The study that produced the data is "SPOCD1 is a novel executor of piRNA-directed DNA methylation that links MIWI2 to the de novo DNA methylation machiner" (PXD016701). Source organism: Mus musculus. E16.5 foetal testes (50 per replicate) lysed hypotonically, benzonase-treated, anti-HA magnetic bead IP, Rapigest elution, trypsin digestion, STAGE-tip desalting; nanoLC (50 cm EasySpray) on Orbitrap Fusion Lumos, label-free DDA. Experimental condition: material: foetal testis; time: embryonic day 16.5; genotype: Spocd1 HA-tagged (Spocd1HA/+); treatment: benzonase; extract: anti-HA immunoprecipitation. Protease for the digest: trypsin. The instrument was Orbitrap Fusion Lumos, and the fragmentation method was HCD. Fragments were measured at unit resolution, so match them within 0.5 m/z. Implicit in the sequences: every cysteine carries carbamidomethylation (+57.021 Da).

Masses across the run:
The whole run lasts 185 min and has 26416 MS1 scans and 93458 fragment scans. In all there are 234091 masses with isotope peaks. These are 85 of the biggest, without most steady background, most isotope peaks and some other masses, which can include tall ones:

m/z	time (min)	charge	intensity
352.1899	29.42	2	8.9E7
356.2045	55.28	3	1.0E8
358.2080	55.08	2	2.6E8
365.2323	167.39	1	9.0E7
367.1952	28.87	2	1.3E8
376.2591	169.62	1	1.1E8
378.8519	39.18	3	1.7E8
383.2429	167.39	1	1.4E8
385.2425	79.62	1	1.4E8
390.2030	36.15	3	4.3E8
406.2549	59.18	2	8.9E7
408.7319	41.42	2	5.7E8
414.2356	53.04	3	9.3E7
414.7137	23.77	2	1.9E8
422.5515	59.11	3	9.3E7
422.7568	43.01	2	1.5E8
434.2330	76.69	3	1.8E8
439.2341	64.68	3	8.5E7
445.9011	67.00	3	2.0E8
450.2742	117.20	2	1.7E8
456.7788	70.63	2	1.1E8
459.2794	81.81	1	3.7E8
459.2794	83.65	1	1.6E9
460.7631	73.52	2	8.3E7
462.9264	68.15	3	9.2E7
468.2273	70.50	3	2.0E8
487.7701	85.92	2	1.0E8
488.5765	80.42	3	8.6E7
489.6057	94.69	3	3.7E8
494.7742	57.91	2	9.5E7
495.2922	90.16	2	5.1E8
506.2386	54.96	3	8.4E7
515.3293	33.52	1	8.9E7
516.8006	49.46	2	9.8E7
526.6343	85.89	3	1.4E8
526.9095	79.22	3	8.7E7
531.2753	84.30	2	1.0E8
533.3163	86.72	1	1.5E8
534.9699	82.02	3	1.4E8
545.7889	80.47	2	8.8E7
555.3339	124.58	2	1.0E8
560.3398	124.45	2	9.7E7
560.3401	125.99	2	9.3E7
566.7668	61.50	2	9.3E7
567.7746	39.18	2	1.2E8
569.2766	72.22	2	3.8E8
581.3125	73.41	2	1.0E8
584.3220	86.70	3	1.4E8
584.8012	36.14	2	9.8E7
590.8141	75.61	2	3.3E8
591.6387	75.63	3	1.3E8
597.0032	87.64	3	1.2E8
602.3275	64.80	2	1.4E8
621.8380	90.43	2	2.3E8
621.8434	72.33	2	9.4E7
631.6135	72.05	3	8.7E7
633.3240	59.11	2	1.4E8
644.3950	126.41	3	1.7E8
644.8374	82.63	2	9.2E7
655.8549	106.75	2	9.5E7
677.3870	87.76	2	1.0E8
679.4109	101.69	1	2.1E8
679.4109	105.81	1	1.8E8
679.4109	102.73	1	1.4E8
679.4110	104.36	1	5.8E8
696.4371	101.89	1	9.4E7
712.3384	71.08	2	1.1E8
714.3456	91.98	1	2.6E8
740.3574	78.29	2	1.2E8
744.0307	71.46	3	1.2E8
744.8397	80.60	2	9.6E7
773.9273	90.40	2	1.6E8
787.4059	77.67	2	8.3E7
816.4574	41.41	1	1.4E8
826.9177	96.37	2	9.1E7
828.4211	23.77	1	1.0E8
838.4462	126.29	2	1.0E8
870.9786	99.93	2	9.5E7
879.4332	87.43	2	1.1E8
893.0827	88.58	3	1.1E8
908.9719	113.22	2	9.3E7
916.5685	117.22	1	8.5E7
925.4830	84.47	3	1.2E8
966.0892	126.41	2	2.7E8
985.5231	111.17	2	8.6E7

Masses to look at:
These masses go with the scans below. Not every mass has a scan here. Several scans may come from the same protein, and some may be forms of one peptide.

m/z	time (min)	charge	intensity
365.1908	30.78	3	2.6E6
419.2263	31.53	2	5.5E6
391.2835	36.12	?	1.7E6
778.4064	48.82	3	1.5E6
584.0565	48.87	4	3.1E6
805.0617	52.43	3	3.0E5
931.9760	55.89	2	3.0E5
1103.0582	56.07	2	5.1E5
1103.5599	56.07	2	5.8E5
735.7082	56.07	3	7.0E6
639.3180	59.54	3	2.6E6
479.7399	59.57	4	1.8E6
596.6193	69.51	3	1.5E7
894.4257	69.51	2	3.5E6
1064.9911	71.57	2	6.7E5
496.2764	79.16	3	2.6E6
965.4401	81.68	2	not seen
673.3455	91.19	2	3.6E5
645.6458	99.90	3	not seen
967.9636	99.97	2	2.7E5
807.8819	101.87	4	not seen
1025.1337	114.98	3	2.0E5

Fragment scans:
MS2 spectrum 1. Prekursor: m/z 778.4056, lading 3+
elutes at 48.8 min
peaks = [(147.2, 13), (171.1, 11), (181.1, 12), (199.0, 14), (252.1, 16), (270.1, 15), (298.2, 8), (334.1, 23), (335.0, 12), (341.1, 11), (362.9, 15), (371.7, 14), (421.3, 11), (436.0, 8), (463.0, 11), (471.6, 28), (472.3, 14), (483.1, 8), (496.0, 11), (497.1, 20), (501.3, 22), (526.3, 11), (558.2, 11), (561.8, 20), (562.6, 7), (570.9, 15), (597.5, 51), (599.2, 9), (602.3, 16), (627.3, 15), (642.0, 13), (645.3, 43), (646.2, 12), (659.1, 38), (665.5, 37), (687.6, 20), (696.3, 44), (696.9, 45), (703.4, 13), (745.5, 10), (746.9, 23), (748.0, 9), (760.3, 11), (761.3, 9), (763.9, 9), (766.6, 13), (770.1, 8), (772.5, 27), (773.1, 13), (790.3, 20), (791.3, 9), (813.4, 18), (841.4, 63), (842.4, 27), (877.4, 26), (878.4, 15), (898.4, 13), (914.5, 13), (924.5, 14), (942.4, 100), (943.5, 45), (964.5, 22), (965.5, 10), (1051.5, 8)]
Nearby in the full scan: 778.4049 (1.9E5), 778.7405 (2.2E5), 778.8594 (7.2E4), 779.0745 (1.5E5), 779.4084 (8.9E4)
Labelled peaks: y1 +K at 147.2 | y4 +PTR at 501.3 | y5 +T at 602.3 | y6 +T at 703.4 | y7 +S at 790.3 | y8 +S at 877.4 | y9 +S at 964.5 | y10 +S at 1051.5 | y10 2+ at 526.3 | y12 2+ +AA at 597.5 | y14 2+ +PT at 696.3 | y15 2+ +T at 746.9 | b5 at 558.2 | b6 +S at 645.3 | b7 2+ +P at 371.7 | b8 +V at 841.4 | b8 2+ at 421.3 | b9 +T at 942.4 | b11 2+ +PT at 570.9 | b13 2+ +AA at 642.0 | b3-NH3 at 341.1 | b6-H2O at 627.3 | b9-H2O at 924.5 | a8 at 813.4 | a9 at 914.5 | y11 2+ or b11-H2O 2+ at 561.8 | b6 iso1 at 646.2 | y7 iso1 at 791.3 | b8 iso1 at 842.4 | y8 iso1 at 878.4 | b9 iso1 at 943.5
Call: RSNISSPVTPTAASSSSTTPTRK
How sure: 0.99
Close rivals: none in contention
Protein: TP53-binding protein 1 (Tp53bp1, P70399)

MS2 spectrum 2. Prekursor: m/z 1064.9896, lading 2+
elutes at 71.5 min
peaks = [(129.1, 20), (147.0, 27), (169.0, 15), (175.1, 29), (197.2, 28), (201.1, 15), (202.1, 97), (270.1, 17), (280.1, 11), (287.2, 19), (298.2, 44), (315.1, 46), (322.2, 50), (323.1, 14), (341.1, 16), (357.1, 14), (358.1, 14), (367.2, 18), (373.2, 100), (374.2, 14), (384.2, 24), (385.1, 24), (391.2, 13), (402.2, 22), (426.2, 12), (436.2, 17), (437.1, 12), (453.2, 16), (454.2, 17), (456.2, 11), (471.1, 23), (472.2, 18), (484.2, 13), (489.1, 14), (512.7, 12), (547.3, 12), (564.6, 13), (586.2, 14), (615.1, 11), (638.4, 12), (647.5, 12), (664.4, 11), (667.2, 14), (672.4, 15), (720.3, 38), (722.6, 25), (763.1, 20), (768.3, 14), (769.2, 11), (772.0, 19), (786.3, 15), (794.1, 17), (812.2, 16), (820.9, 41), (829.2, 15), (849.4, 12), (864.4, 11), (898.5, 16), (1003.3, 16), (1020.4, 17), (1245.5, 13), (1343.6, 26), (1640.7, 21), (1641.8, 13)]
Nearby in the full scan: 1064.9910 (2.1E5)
Labelled peaks: y1 +R at 175.1 | y3 +PT at 373.2 | y7 at 829.2 | y9 +SS at 1003.3 | y13 at 1343.6 | y13 2+ at 672.4 | y16 +PVT at 1640.7 | y16 2+ at 820.9 | y17 2+ +S at 864.4 | b2 +SN at 202.1 | b3 +I at 315.1 | b4 +S at 402.2 | b5 +S at 489.1 | b6 +P at 586.2 | b8 +VT at 786.3 | y4-H3PO4 at 456.2 | y13-H3PO4 at 1245.5 | y16-H3PO4 2+ at 772.0 | b3-NH3 at 298.2 | b4-H2O at 384.2 | b5-H2O at 471.1 | b8-H2O at 768.3 | a3 at 287.2 | y3 iso1 at 374.2 | y16 iso1 at 1641.8
Call: SNISSPVTPTAASSSSTT[+79.9663]PTR
How sure: 0.80
Close rivals: SNISSPVTPTAASSSS[+79.9663]TTPTR (confidence 0.05)
Localization is not certain.
Protein: TP53-binding protein 1 (Tp53bp1, P70399)

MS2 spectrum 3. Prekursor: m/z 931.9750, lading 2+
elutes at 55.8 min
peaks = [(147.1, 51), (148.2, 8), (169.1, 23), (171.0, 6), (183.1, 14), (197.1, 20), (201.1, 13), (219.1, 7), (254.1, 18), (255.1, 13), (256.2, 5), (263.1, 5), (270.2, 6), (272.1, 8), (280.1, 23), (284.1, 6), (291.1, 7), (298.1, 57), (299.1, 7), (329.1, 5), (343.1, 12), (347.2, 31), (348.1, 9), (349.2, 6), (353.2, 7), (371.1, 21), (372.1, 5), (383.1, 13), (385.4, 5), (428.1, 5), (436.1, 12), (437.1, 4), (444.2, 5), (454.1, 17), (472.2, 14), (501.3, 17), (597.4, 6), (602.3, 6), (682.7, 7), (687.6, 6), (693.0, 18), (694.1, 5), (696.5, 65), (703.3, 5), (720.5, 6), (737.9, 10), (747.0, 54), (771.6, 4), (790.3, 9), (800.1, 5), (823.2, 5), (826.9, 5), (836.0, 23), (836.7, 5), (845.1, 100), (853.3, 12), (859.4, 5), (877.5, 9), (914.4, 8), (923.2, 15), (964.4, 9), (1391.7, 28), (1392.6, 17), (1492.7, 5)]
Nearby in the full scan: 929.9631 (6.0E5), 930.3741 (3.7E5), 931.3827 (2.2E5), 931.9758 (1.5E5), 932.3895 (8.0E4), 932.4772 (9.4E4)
Against scan 1, this peptide measures about 470.26 Da lighter. Recurring here: scan 1's y5, y6, y7, y8, y9, y12 2+, y14 2+ and y15 2+. Moved by the same mass: scan 1's b8 to 371.1 (b4 here), b9 to 472.2 (b5 here).
Labelled peaks: y1 +K at 147.1 | y4 +PTR at 501.3 | y5 +T at 602.3 | y6 +T at 703.3 | y7 +S at 790.3 | y8 +S at 877.5 | y9 +S at 964.4 | y12 2+ +AAS at 597.4 | y14 +PT at 1391.7 | y14 2+ at 696.5 | y15 +T at 1492.7 | y15 2+ at 747.0 | y17 2+ +PV at 845.1 | b3 +SSP at 272.1 | b4 +V at 371.1 | b5 +T at 472.2 | y8-H2O at 859.4 | y15-H2O 2+ at 737.9 | y17-H2O 2+ at 836.0 | b3-H2O at 254.1 | b4-H2O at 353.2 | b5-H2O at 454.1 | a4 at 343.1 | a5 at 444.2 | prec-H2O 2+ at 923.2 | b4 iso1 at 372.1 | y14 iso1 at 1392.6
Call: SSPVTPTAASSSSTTPTRK
How sure: 0.99
Close rivals: none in contention
Protein: TP53-binding protein 1 (Tp53bp1, P70399)

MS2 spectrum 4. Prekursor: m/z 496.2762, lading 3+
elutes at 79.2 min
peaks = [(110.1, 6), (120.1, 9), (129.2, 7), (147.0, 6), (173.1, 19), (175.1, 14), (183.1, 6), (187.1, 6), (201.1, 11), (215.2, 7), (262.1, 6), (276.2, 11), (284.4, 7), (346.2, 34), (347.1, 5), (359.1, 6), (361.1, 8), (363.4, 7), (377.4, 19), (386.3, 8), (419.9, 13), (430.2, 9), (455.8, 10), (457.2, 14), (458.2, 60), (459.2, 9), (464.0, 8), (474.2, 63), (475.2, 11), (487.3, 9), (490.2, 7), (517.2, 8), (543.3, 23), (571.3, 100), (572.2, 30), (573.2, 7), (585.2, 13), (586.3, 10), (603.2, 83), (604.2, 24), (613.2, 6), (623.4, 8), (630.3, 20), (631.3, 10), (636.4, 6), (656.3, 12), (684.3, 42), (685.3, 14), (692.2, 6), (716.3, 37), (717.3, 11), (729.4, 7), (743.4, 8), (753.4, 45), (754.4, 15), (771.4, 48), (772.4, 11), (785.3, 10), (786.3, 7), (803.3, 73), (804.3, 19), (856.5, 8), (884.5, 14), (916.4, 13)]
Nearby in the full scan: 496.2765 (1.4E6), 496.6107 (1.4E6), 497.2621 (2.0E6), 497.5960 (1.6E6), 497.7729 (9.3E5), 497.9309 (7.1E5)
Labelled peaks: y1 +R at 175.1 | y3 +GN at 346.2 | y4 +Q at 474.2 | y5 +E at 603.2 | y6 +L at 716.3 | y7 +S at 803.3 | y8 +L at 916.4 | b3 +RMA at 359.1 | b4 +V at 458.2 | b6 +IL at 684.3 | b7 +S at 771.4 | b7 2+ at 386.3 | b8 +L at 884.5 | y4-NH3 at 457.2 | y5-H2O at 585.2 | y7-H2O at 785.3 | b7-H2O at 753.4 | b7-H2O 2+ at 377.4 | a1 at 129.2 | a4 at 430.2 | a5 at 543.3 | b5 or b10 2+ at 571.3 | b4 iso1 at 459.2 | y4 iso1 at 475.2 | y5 iso1 at 604.2 | b6 iso1 at 685.3 | y6 iso1 at 717.3 | b7-H2O iso1 at 754.4 | b7 iso1 at 772.4 | y7 iso1 at 804.3
Call: RMAVILSLEQGNR
How sure: 0.99
Close rivals: none in contention
Protein: TP53-binding protein 1 (Tp53bp1, P70399)

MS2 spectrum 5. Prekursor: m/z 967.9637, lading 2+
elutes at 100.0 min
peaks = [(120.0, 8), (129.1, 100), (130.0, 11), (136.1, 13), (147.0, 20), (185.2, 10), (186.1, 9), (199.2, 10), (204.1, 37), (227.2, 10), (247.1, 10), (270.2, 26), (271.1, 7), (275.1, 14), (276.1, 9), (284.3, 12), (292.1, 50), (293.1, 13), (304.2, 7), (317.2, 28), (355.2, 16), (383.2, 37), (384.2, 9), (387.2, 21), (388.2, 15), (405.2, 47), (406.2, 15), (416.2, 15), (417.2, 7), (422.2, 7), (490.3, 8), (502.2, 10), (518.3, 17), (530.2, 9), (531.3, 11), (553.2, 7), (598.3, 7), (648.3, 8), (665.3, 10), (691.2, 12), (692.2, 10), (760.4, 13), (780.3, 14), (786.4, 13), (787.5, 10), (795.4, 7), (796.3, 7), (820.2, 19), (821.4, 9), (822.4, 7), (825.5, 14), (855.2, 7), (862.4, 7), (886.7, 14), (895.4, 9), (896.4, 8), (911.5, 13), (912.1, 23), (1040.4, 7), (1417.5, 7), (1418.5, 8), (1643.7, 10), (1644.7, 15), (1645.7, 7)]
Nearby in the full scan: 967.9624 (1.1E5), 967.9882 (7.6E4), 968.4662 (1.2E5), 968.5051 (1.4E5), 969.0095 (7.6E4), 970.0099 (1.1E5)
Labelled peaks: y1 +K at 147.0 | y2 +G at 204.1 | y3 +L at 317.2 | y4 +V at 416.2 | y5 +D at 531.3 | y6 +C at 691.2 | y7 +E at 820.2 | y9 +GY at 1040.4 | y12 +FDD at 1417.5 | y14 +LL at 1643.7 | b2 +YK at 292.1 | b3 +L at 405.2 | b4 +L at 518.3 | b5 +F at 665.3 | b6 +D at 780.3 | b7 +D at 895.4 | b12 2+ at 760.4 | y1-H2O at 129.1 | b2-NH3 at 275.1 | b3-H2O at 387.2 | b5-NH3 at 648.3 | a4 at 490.3 | immonium F at 120.0 | b3 iso1 at 406.2 | y7 iso1 at 821.4 | y12 iso1 at 1418.5
Call: YKLLFDDGYECDVLGK
How sure: 0.99
Close rivals: none in contention
Protein: TP53-binding protein 1 (Tp53bp1, P70399)

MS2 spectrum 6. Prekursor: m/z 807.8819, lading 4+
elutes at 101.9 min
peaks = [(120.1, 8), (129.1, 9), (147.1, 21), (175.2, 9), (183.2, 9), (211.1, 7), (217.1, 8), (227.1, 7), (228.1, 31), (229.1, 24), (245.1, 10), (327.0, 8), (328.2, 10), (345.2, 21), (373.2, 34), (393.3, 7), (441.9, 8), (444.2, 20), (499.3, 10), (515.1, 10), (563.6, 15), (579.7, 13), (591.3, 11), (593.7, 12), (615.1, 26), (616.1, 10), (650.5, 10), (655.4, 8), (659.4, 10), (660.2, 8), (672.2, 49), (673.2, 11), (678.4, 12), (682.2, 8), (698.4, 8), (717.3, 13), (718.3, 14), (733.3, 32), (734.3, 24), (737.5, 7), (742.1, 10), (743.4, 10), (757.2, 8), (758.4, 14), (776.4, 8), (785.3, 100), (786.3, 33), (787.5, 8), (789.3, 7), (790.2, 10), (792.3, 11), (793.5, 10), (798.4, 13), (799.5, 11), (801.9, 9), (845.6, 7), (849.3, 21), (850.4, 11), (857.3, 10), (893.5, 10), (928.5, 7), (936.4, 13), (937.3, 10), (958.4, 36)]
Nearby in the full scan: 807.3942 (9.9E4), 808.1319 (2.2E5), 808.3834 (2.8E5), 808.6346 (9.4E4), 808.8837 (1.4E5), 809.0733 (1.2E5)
Labelled peaks: y1 +R at 175.2 | y3 +GL at 345.2 | y4 +V at 444.2 | y5 +F at 591.3 | y6 +S at 678.4 | y7 +N at 792.3 | y8 +G at 849.3 | y9 +S at 936.4 | b6 at 672.2 | b7 +I at 785.3 | b7 2+ at 393.3 | b8 2+ +P at 441.9 | b12 2+ at 650.5 | y3-H2O at 327.0 | b2-NH3 at 227.1 | b18-H2O 2+ at 893.5 | a7 at 757.2 | immonium F at 120.1 | b6 iso1 at 673.2 | b7 iso1 at 786.3 | y8 iso1 at 850.4 | y9 iso1 at 937.3
Call: RSDSPEIPFQAATGSSDGLDSSSSGNSFVGLR
How sure: 0.99
Close rivals: none in contention
Protein: TP53-binding protein 1 (Tp53bp1, P70399)

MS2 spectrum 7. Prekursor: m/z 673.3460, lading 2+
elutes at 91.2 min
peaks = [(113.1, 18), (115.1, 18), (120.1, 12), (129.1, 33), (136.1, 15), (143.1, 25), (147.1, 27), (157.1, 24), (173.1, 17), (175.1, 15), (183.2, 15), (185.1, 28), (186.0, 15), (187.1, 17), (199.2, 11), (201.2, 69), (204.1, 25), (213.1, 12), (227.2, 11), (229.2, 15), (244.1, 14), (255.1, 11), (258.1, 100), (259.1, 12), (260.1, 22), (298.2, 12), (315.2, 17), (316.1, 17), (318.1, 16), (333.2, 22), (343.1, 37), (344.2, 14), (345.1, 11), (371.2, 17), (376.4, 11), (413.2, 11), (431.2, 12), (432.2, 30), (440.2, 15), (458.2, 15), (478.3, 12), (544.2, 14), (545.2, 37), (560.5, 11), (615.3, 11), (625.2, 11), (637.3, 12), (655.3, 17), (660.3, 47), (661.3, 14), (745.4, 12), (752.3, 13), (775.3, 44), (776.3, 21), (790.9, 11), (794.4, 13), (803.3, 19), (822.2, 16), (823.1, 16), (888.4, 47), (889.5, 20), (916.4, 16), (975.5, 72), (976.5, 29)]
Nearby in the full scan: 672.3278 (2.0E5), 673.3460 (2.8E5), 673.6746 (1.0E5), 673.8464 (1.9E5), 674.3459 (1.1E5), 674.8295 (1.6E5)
Labelled peaks: y1 +K at 147.1 | y2 +G at 204.1 | y3 +E at 333.2 | y4 +V at 432.2 | y5 +L at 545.2 | y6 +N[+0.9840] at 660.3 | y7 +D at 775.3 | y8 +L at 888.4 | y9 +S at 975.5 | b2 +AA at 143.1 | b3 +D at 258.1 | b4 +I at 371.2 | b5 +S at 458.2 | y1-H2O at 129.1 | y2-NH3 at 187.1 | y3-H2O at 315.2 | b5-H2O at 440.2 | a2 at 115.1 | a4 at 343.1 | y6 iso1 at 661.3 | y7 iso1 at 776.3 | y8 iso1 at 889.5 | y9 iso1 at 976.5
Call: AADISLDN[+0.9840]LVEGK
How sure: 0.99
Close rivals: none in contention
Protein: TP53-binding protein 1 (Tp53bp1, P70399)

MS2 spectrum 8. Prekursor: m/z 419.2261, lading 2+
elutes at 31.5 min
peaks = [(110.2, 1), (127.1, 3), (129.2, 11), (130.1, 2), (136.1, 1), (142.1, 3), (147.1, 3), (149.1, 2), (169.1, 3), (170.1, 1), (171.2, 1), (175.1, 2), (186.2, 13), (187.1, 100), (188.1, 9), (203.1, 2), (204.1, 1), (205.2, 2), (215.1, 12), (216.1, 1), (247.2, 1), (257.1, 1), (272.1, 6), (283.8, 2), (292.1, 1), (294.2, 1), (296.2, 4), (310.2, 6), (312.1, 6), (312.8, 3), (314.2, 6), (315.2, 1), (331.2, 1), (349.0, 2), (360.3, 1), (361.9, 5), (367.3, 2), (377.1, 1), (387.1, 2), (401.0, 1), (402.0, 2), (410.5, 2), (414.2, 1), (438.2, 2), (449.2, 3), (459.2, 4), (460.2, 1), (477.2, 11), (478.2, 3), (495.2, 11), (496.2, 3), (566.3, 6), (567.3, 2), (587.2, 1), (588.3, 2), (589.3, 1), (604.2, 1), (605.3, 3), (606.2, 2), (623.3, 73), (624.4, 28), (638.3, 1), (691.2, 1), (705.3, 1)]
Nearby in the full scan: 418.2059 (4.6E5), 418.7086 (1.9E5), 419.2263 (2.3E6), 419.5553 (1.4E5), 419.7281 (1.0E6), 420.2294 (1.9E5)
Labelled peaks: y1 +K at 147.1 | y2 +Y at 310.2 | y4 +GK at 495.2 | y5 +A at 566.3 | y6 +G at 623.3 | y7 2+ +V at 361.9 | b2 +DV at 215.1 | b3 +G at 272.1 | y1-H2O at 129.2 | y4-H2O at 477.2 | a2 at 187.1 | y4 iso1 at 496.2 | y5 iso1 at 567.3 | y6 iso1 at 624.4
Call: DVGAGKYK
How sure: 0.99
Close rivals: none in contention
Protein: TP53-binding protein 1 (Tp53bp1, P70399)

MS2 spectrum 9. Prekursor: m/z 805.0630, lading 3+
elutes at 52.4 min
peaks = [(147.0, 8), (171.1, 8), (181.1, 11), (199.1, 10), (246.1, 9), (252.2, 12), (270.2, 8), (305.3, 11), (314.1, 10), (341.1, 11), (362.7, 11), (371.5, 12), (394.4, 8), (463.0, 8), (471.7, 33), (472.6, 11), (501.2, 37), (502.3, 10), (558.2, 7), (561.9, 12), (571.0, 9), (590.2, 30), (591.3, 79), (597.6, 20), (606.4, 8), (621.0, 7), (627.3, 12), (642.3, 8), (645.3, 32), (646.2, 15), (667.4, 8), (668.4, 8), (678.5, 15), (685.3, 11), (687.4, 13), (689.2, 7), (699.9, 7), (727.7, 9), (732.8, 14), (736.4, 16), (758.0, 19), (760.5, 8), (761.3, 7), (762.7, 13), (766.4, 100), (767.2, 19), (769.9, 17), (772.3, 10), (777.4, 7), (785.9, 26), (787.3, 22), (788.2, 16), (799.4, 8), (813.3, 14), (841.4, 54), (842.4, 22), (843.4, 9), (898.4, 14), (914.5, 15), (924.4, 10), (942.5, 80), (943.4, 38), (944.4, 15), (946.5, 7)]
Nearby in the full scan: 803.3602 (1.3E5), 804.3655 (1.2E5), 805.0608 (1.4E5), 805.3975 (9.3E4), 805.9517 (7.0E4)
Against scan 1, this peptide measures about 79.97 Da heavier. Recurring here: that scan's b5, b6, b8, b9, b11 2+, y1 and y4. Moved by the same mass, divided by the ion's charge: scan 1's y14 2+ to 736.4.
Labelled peaks: y1 +K at 147.0 | y4 +PTR at 501.2 | y14 2+ at 736.4 | y17 3+ +PVT at 590.2 | b5 at 558.2 | b6 +S at 645.3 | b8 +PV at 841.4 | b9 +T at 942.5 | b9 2+ at 471.7 | b11 2+ +PT at 571.0 | b12 2+ +A at 606.4 | y9-H3PO4 at 946.5 | b3-NH3 at 341.1 | b6-H2O at 627.3 | b9-H2O at 924.4 | b11-H2O 2+ at 561.9 | a9 at 914.5 | b14 2+ or y6-H3PO4 at 685.3 | y15 2+ or y16-H3PO4 2+ at 787.3 | y4 iso1 at 502.3 | b6 iso1 at 646.2 | b8 iso1 at 842.4 | b9 iso1 at 943.4
Call: RSNISSPVTPTAASSSSTT[+79.9663]PTRK
How sure: 0.55
Close rivals: RSNISSPVTPTAASSS[+79.9663]STTPTRK (confidence 0.10); RSNISSPVTPTAASSSS[+79.9663]TTPTRK (confidence 0.10); RSNISSPVTPTAASS[+79.9663]SSTTPTRK (confidence 0.05)
Localization is not certain.
Protein: TP53-binding protein 1 (Tp53bp1, P70399)

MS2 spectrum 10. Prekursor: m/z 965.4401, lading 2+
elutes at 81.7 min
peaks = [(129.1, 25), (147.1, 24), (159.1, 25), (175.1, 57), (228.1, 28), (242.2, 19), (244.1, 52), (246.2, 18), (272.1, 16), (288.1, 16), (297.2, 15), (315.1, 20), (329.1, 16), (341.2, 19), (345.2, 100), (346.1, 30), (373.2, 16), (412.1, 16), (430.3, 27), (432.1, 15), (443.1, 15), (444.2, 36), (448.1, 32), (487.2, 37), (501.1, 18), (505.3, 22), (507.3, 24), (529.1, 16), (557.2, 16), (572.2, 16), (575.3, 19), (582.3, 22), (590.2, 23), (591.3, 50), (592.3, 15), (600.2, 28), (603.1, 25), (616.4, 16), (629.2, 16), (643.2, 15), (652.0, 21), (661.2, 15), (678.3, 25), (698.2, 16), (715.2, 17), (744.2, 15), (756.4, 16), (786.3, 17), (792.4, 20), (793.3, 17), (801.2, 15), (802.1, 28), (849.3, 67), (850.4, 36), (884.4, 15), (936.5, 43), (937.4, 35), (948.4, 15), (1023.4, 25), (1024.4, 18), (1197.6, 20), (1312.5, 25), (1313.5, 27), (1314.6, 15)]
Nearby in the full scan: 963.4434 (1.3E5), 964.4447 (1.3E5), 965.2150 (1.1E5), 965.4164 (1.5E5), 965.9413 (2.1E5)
Relative to scan 6, the neutral mass is about 1298.63 Da lighter. Shared peaks include scan 6's y1, y3, y4, y5, y6, y7, y8 and y9.
Labelled peaks: y1 +R at 175.1 | y2 +L at 288.1 | y3 +G at 345.2 | y4 +V at 444.2 | y5 +F at 591.3 | y6 +S at 678.3 | y7 +N at 792.4 | y8 +G at 849.3 | y9 +S at 936.5 | y10 +S at 1023.4 | y12 +SS at 1197.6 | y13 +D at 1312.5 | b2 +TG at 159.1 | b3 +S at 246.2 | b5 +SD at 448.1 | b6 +G at 505.3 | b3-H2O at 228.1 | b4-H2O at 315.1 | b6-H2O at 487.2 | b7-H2O at 600.2 | b8-H2O at 715.2 | a7 at 590.2 | y5 iso1 at 592.3 | y8 iso1 at 850.4 | y10 iso1 at 1024.4
Call: TGSSDGLDSSSSGNSFVGLR
How sure: 0.99
Close rivals: none in contention
Protein: TP53-binding protein 1 (Tp53bp1, P70399)

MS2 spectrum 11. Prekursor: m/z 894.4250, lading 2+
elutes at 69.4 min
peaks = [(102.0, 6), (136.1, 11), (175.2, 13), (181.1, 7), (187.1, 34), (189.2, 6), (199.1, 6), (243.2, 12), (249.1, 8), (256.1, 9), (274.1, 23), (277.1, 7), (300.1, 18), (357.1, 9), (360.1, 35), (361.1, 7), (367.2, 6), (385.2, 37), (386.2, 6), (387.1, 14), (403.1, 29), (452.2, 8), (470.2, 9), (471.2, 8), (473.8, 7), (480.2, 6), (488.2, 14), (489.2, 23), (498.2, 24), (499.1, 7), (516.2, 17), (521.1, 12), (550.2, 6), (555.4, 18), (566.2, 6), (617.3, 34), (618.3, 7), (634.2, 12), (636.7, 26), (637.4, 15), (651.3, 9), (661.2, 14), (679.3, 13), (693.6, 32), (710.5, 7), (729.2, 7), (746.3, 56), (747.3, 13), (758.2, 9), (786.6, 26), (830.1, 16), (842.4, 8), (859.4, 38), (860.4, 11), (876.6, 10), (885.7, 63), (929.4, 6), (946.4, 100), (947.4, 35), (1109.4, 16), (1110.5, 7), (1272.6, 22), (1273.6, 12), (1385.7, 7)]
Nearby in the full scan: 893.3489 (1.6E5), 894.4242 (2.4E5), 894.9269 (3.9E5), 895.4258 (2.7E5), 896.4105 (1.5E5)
Labelled peaks: y1 +R at 175.2 | y3 +GQ at 360.1 | y4 +E at 489.2 | y5 +K at 617.3 | y6 +E at 746.3 | y7 +I at 859.4 | y8 +S at 946.4 | y8 2+ at 473.8 | y9 +Y at 1109.4 | y9 2+ at 555.4 | y10 +Y at 1272.6 | y10 2+ at 636.7 | y11 +L at 1385.7 | y11 2+ at 693.6 | y12 2+ +E at 758.2 | y13 2+ +G at 786.6 | y14 2+ +S at 830.1 | b3 +ESG at 274.1 | b4 +E at 403.1 | b5 +L at 516.2 | b6 +Y at 679.3 | b7 +Y at 842.4 | y6-NH3 at 729.2 | b2-H2O at 199.1 | b3-H2O at 256.1 | b4-H2O at 385.2 | b5-H2O at 498.2 | b6-H2O at 661.2 | a1 at 102.0 | a2 at 189.2 | a5 at 488.2 | a6 at 651.3 | prec-H2O 2+ at 885.7 | immonium Y at 136.1 | y3 iso1 at 361.1 | b4-H2O iso1 at 386.2 | y5 iso1 at 618.3 | y6 iso1 at 747.3 | y7 iso1 at 860.4 | y8 iso1 at 947.4 | y9 iso1 at 1110.5 | y10 iso1 at 1273.6
Call: ESGELYYSIEKEGQR
How sure: 0.99
Close rivals: none in contention
Protein: TP53-binding protein 1 (Tp53bp1, P70399)

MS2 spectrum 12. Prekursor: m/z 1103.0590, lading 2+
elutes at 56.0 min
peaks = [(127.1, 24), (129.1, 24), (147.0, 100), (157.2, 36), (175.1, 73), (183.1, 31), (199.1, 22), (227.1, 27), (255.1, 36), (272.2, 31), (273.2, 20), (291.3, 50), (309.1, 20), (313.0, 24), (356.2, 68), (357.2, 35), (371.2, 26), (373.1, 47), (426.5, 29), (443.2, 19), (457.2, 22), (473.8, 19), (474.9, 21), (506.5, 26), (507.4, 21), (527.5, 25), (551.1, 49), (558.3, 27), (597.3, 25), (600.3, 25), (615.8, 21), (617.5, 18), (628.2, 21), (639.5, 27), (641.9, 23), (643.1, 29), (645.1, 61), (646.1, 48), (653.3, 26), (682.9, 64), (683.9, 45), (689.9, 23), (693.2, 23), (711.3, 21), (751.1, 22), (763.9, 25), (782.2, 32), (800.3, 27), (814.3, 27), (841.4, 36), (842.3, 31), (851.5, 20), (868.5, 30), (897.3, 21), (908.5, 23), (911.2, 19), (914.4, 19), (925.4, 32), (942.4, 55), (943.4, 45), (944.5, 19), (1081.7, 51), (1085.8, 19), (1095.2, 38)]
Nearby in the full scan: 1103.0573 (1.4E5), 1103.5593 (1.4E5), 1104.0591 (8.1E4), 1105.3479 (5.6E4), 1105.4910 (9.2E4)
Against scan 1, this peptide measures about 128.09 Da lighter. The peaks in common include scan 1's b5, b6, b8, b9 and b13 2+. Moved by the same mass, divided by the ion's charge: that scan's y4 to 373.1 (y3 here), y15 2+ to 682.9 (y14 2+ here).
Labelled peaks: y1 +R at 175.1 | y3 +PT at 373.1 | y14 2+ at 682.9 | b5 at 558.3 | b6 +S at 645.1 | b8 +PV at 841.4 | b9 +T at 942.4 | b13 2+ at 641.9 | y4-NH3 at 457.2 | b2-NH3 at 227.1 | b6-NH3 at 628.2 | b9-NH3 at 925.4 | a1 at 129.1 | a4 at 443.2 | a9 at 914.4
Call: RSNISSPVTPTAASSSSTTPTR
How sure: 0.90
Close rivals: none in contention
Protein: TP53-binding protein 1 (Tp53bp1, P70399)

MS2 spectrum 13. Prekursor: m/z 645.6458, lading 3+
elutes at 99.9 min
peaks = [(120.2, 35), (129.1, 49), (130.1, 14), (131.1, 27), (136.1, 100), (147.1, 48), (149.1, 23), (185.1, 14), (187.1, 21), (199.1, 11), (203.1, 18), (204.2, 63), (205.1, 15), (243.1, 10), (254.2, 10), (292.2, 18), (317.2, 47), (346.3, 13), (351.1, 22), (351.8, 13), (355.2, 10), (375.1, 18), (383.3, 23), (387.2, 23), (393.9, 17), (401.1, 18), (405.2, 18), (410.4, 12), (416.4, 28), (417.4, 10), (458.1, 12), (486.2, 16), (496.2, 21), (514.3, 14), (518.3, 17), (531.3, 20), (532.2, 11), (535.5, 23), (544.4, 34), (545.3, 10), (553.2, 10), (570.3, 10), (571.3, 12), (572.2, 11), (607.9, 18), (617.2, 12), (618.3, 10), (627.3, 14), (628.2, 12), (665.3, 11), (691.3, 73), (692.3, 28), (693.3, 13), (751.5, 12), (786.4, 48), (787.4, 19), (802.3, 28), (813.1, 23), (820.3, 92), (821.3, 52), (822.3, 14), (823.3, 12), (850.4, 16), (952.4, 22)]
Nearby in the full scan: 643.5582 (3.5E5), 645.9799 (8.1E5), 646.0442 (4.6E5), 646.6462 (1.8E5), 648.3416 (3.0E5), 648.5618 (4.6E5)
Same neutral mass as scan 5, in a different charge state and at about the same time. The peaks in common include that scan's b5, y1, y2, y3, y4, y5, y6 and y7.
Labelled peaks: y1 +K at 147.1 | y2 +G at 204.2 | y3 +L at 317.2 | y4 +V at 416.4 | y5 +D at 531.3 | y6 +C at 691.3 | y6 2+ at 346.3 | y7 +E at 820.3 | b2 +YK at 292.2 | b3 +L at 405.2 | b3 2+ at 203.1 | b4 +L at 518.3 | b5 +F at 665.3 | b8 +DDG at 952.4 | y1-H2O at 129.1 | y2-NH3 at 187.1 | y5-NH3 at 514.3 | b12-H2O 2+ at 751.5 | immonium F at 120.2 | immonium Y at 136.1 | y4 iso1 at 417.4 | y6 iso1 at 692.3 | y7 iso1 at 821.3
Call: YKLLFDDGYECDVLGK
How sure: 0.99
Close rivals: none in contention
Protein: TP53-binding protein 1 (Tp53bp1, P70399)

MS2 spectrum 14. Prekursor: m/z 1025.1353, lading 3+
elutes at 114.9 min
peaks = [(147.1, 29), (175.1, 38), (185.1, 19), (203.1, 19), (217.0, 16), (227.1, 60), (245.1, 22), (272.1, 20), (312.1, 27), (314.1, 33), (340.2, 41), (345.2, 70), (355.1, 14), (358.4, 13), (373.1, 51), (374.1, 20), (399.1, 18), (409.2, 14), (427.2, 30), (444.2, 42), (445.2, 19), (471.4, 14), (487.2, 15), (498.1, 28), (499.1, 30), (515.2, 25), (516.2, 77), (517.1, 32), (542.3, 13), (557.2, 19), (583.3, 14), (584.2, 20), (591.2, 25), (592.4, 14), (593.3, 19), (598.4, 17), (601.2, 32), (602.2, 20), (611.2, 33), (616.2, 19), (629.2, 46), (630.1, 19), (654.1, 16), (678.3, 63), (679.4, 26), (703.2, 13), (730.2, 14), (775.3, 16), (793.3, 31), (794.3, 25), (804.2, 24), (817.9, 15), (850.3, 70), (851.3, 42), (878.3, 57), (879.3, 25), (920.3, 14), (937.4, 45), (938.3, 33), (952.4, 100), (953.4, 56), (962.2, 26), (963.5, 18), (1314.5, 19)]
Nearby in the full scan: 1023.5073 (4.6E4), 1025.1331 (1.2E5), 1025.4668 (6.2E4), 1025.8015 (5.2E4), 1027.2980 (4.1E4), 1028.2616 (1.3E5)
Compared with scan 6, this peptide measures about 155.11 Da lighter. The peaks in common include scan 6's y1, y3, y4, y5 and y6.
Labelled peaks: y1 +R at 175.1 | y3 +GL at 345.2 | y4 +V at 444.2 | y5 +F at 591.2 | y6 +S at 678.3 | y7 +N[+0.9840] at 793.3 | y8 +G at 850.3 | y9 +S at 937.4 | b2 +SD at 203.1 | b5 +SPE at 516.2 | b6 +I at 629.2 | y7-H2O at 775.3 | b5-H2O at 498.1 | b5 iso1 at 517.1 | b6 iso1 at 630.1 | y6 iso1 at 679.4 | y8 iso1 at 851.3 | y9 iso1 at 938.3
Call: SDSPEIPFQAATGSSDGLDSSSSGN[+0.9840]SFVGLR
How sure: 0.85
Close rivals: none in contention
Protein: TP53-binding protein 1 (Tp53bp1, P70399)

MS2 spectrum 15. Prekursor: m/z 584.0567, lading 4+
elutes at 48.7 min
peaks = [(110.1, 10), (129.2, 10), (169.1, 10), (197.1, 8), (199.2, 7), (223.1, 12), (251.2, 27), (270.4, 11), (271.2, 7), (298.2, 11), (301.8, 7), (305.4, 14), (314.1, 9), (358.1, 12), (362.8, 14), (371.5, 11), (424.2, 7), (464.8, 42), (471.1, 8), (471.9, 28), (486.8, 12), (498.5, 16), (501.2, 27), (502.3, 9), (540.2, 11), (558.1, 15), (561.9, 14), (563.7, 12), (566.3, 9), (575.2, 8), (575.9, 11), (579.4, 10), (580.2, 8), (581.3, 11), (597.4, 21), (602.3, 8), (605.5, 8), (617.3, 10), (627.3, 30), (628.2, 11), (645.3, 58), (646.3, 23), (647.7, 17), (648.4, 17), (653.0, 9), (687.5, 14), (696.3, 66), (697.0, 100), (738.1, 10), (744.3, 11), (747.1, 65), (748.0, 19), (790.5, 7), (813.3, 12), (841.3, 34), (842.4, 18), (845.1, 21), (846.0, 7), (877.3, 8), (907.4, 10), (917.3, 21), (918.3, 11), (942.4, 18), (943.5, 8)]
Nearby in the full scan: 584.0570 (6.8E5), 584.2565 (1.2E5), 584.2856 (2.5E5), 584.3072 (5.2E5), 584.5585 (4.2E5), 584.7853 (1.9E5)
Same neutral mass as scan 1, at another charge and at about the same time. The peaks in common include that scan's b8, b9, y4, y5, y7, y8, y14 2+ and y15 2+.
Labelled peaks: y4 at 501.2 | y4 2+ at 251.2 | y5 +T at 602.3 | y5 2+ at 301.8 | y7 +ST at 790.5 | y8 +S at 877.3 | y14 2+ at 696.3 | y14 3+ at 464.8 | y15 2+ +T at 747.1 | y15 3+ at 498.5 | y17 2+ +PV at 845.1 | b3 +RSN at 358.1 | b4 +I at 471.1 | b6 +SS at 645.3 | b8 +PV at 841.3 | b9 +T at 942.4 | b9 2+ at 471.9 | b5-H2O at 540.2 | b6-H2O at 627.3 | a6 at 617.3 | y11 2+ or b11-H2O 2+ at 561.9 | y12 2+ or b12-H2O 2+ at 597.4 | y4 iso1 at 502.3 | b6 iso1 at 646.3 | b8 iso1 at 842.4 | b9 iso1 at 943.5
Call: RSNISSPVTPTAASSSSTTPTRK
How sure: 0.99
Close rivals: none in contention
Protein: TP53-binding protein 1 (Tp53bp1, P70399)

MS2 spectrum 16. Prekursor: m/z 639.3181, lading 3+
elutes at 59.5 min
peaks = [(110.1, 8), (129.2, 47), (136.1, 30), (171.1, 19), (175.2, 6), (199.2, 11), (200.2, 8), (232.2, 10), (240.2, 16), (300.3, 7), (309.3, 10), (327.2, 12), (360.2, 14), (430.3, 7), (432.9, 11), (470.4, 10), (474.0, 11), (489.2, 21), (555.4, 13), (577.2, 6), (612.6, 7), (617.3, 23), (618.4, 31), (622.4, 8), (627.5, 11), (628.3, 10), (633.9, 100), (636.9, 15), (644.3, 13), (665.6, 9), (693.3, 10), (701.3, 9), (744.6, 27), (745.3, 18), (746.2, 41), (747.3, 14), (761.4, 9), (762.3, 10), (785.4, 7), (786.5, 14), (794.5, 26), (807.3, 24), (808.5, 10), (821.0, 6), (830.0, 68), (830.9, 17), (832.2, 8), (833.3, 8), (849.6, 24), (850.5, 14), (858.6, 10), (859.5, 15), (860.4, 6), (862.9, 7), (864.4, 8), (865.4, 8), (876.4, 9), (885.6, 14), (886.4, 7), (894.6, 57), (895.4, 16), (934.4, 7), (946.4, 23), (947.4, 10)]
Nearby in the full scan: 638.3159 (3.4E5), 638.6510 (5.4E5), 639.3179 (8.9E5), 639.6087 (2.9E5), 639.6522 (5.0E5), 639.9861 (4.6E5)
Relative to scan 11, the neutral mass is about 128.10 Da heavier. Recurring here: that scan's y7, y8, y8 2+, y9 2+, y10 2+, y11 2+, y13 2+ and y14 2+. Moved by the same mass: scan 11's b5 to 644.3 (b6 here).
Labelled peaks: y1 +R at 175.2 | y3 +GQ at 360.2 | y4 +E at 489.2 | y5 +K at 617.3 | y5 2+ at 309.3 | y6 +E at 746.2 | y7 +I at 859.5 | y7 2+ at 430.3 | y8 +S at 946.4 | y8 2+ at 474.0 | y9 2+ +Y at 555.4 | y10 2+ +Y at 636.9 | y11 2+ +L at 693.3 | y13 2+ +GE at 786.5 | y14 2+ +S at 830.0 | y15 2+ +E at 894.6 | b6 at 644.3 | y14-H2O 2+ at 821.0 | b2-H2O at 240.2 | b3-H2O at 327.2 | b7 or b14 2+ at 807.3 | immonium Y at 136.1 | y6 iso1 at 747.3 | y7 iso1 at 860.4 | y8 iso1 at 947.4
Call: KESGELYYSIEKEGQR
How sure: 0.99
Close rivals: none in contention
Protein: TP53-binding protein 1 (Tp53bp1, P70399)

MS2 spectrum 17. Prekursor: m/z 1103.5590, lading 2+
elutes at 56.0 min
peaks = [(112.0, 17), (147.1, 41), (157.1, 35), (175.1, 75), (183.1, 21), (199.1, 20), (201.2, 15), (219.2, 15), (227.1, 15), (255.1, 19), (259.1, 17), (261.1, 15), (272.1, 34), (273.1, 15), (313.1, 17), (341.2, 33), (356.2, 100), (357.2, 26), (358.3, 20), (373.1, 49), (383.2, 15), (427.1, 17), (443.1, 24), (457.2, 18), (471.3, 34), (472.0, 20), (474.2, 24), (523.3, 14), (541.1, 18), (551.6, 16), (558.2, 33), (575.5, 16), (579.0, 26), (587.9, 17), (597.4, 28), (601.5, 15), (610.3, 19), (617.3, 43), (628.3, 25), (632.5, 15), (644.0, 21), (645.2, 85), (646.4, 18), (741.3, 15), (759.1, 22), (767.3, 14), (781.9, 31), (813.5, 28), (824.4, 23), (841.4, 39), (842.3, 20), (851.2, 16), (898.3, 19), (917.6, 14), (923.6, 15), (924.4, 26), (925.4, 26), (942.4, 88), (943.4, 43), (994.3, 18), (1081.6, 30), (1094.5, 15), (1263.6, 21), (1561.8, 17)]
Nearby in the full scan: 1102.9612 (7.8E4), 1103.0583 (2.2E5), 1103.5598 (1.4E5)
Labelled peaks: y1 +R at 175.1 | y3 +PT at 373.1 | y4 +T at 474.2 | y10 at 994.3 | y13 +PTA at 1263.6 | y13 2+ at 632.5 | b4 at 471.3 | b5 +S at 558.2 | b6 +S at 645.2 | b8 +PV at 841.4 | b9 +T at 942.4 | y1-H2O at 157.1 | y2-NH3 at 259.1 | y4-NH3 at 457.2 | b2-NH3 at 227.1 | b3-NH3 at 341.2 | b5-NH3 at 541.1 | b6-NH3 at 628.3 | a4 at 443.1 | a6 at 617.3 | a8 at 813.5 | b8-NH3 or y17 2+ at 824.4 | b9-H2O or y19 2+ at 924.4 | b6 iso1 at 646.4 | b8 iso1 at 842.3 | b9 iso1 at 943.4
Call: RSNISSPVTPTAASSSSTTPTR as its M+1 isotope
How sure: 0.99
Close rivals: none in contention
Protein: TP53-binding protein 1 (Tp53bp1, P70399)

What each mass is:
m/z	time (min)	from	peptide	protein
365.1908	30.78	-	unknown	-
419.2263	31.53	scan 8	DVGAGKYK	Tp53bp1
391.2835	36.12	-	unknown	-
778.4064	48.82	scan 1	RSNISSPVTPTAASSSSTTPTRK	Tp53bp1
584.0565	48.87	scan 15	RSNISSPVTPTAASSSSTTPTRK	Tp53bp1
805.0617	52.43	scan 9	RSNISSPVTPTAASSSSTT[+79.9663]PTRK (site uncertain)	Tp53bp1
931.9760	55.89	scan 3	SSPVTPTAASSSSTTPTRK	Tp53bp1
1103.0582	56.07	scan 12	RSNISSPVTPTAASSSSTTPTR	Tp53bp1
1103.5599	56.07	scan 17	RSNISSPVTPTAASSSSTTPTR as its M+1 isotope	Tp53bp1
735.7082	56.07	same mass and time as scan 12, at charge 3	RSNISSPVTPTAASSSSTTPTR	Tp53bp1
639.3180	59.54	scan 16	KESGELYYSIEKEGQR	Tp53bp1
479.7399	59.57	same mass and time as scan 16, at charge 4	KESGELYYSIEKEGQR	Tp53bp1
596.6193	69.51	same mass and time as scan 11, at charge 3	ESGELYYSIEKEGQR	Tp53bp1
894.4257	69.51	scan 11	ESGELYYSIEKEGQR	Tp53bp1
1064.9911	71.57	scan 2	SNISSPVTPTAASSSSTT[+79.9663]PTR (site uncertain)	Tp53bp1
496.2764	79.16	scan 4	RMAVILSLEQGNR	Tp53bp1
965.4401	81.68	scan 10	TGSSDGLDSSSSGNSFVGLR	Tp53bp1
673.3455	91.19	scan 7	AADISLDN[+0.9840]LVEGK	Tp53bp1
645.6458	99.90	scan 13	YKLLFDDGYECDVLGK	Tp53bp1
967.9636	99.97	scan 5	YKLLFDDGYECDVLGK	Tp53bp1
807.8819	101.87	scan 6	RSDSPEIPFQAATGSSDGLDSSSSGNSFVGLR	Tp53bp1
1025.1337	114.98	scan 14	SDSPEIPFQAATGSSDGLDSSSSGN[+0.9840]SFVGLR	Tp53bp1

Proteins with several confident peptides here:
- Scans 1, 2, 3, 4, 5, 6, 7, 8, 9, 10, 11, 12, 13, 14, 15, 16 and 17: 13 peptides of TP53-binding protein 1 (Tp53bp1, P70399). These scans cover residues 1456-1487, 1506-1527, 1560-1575, 1580-1592, 1611-1623 and 1627-1649 of its 1969 residues.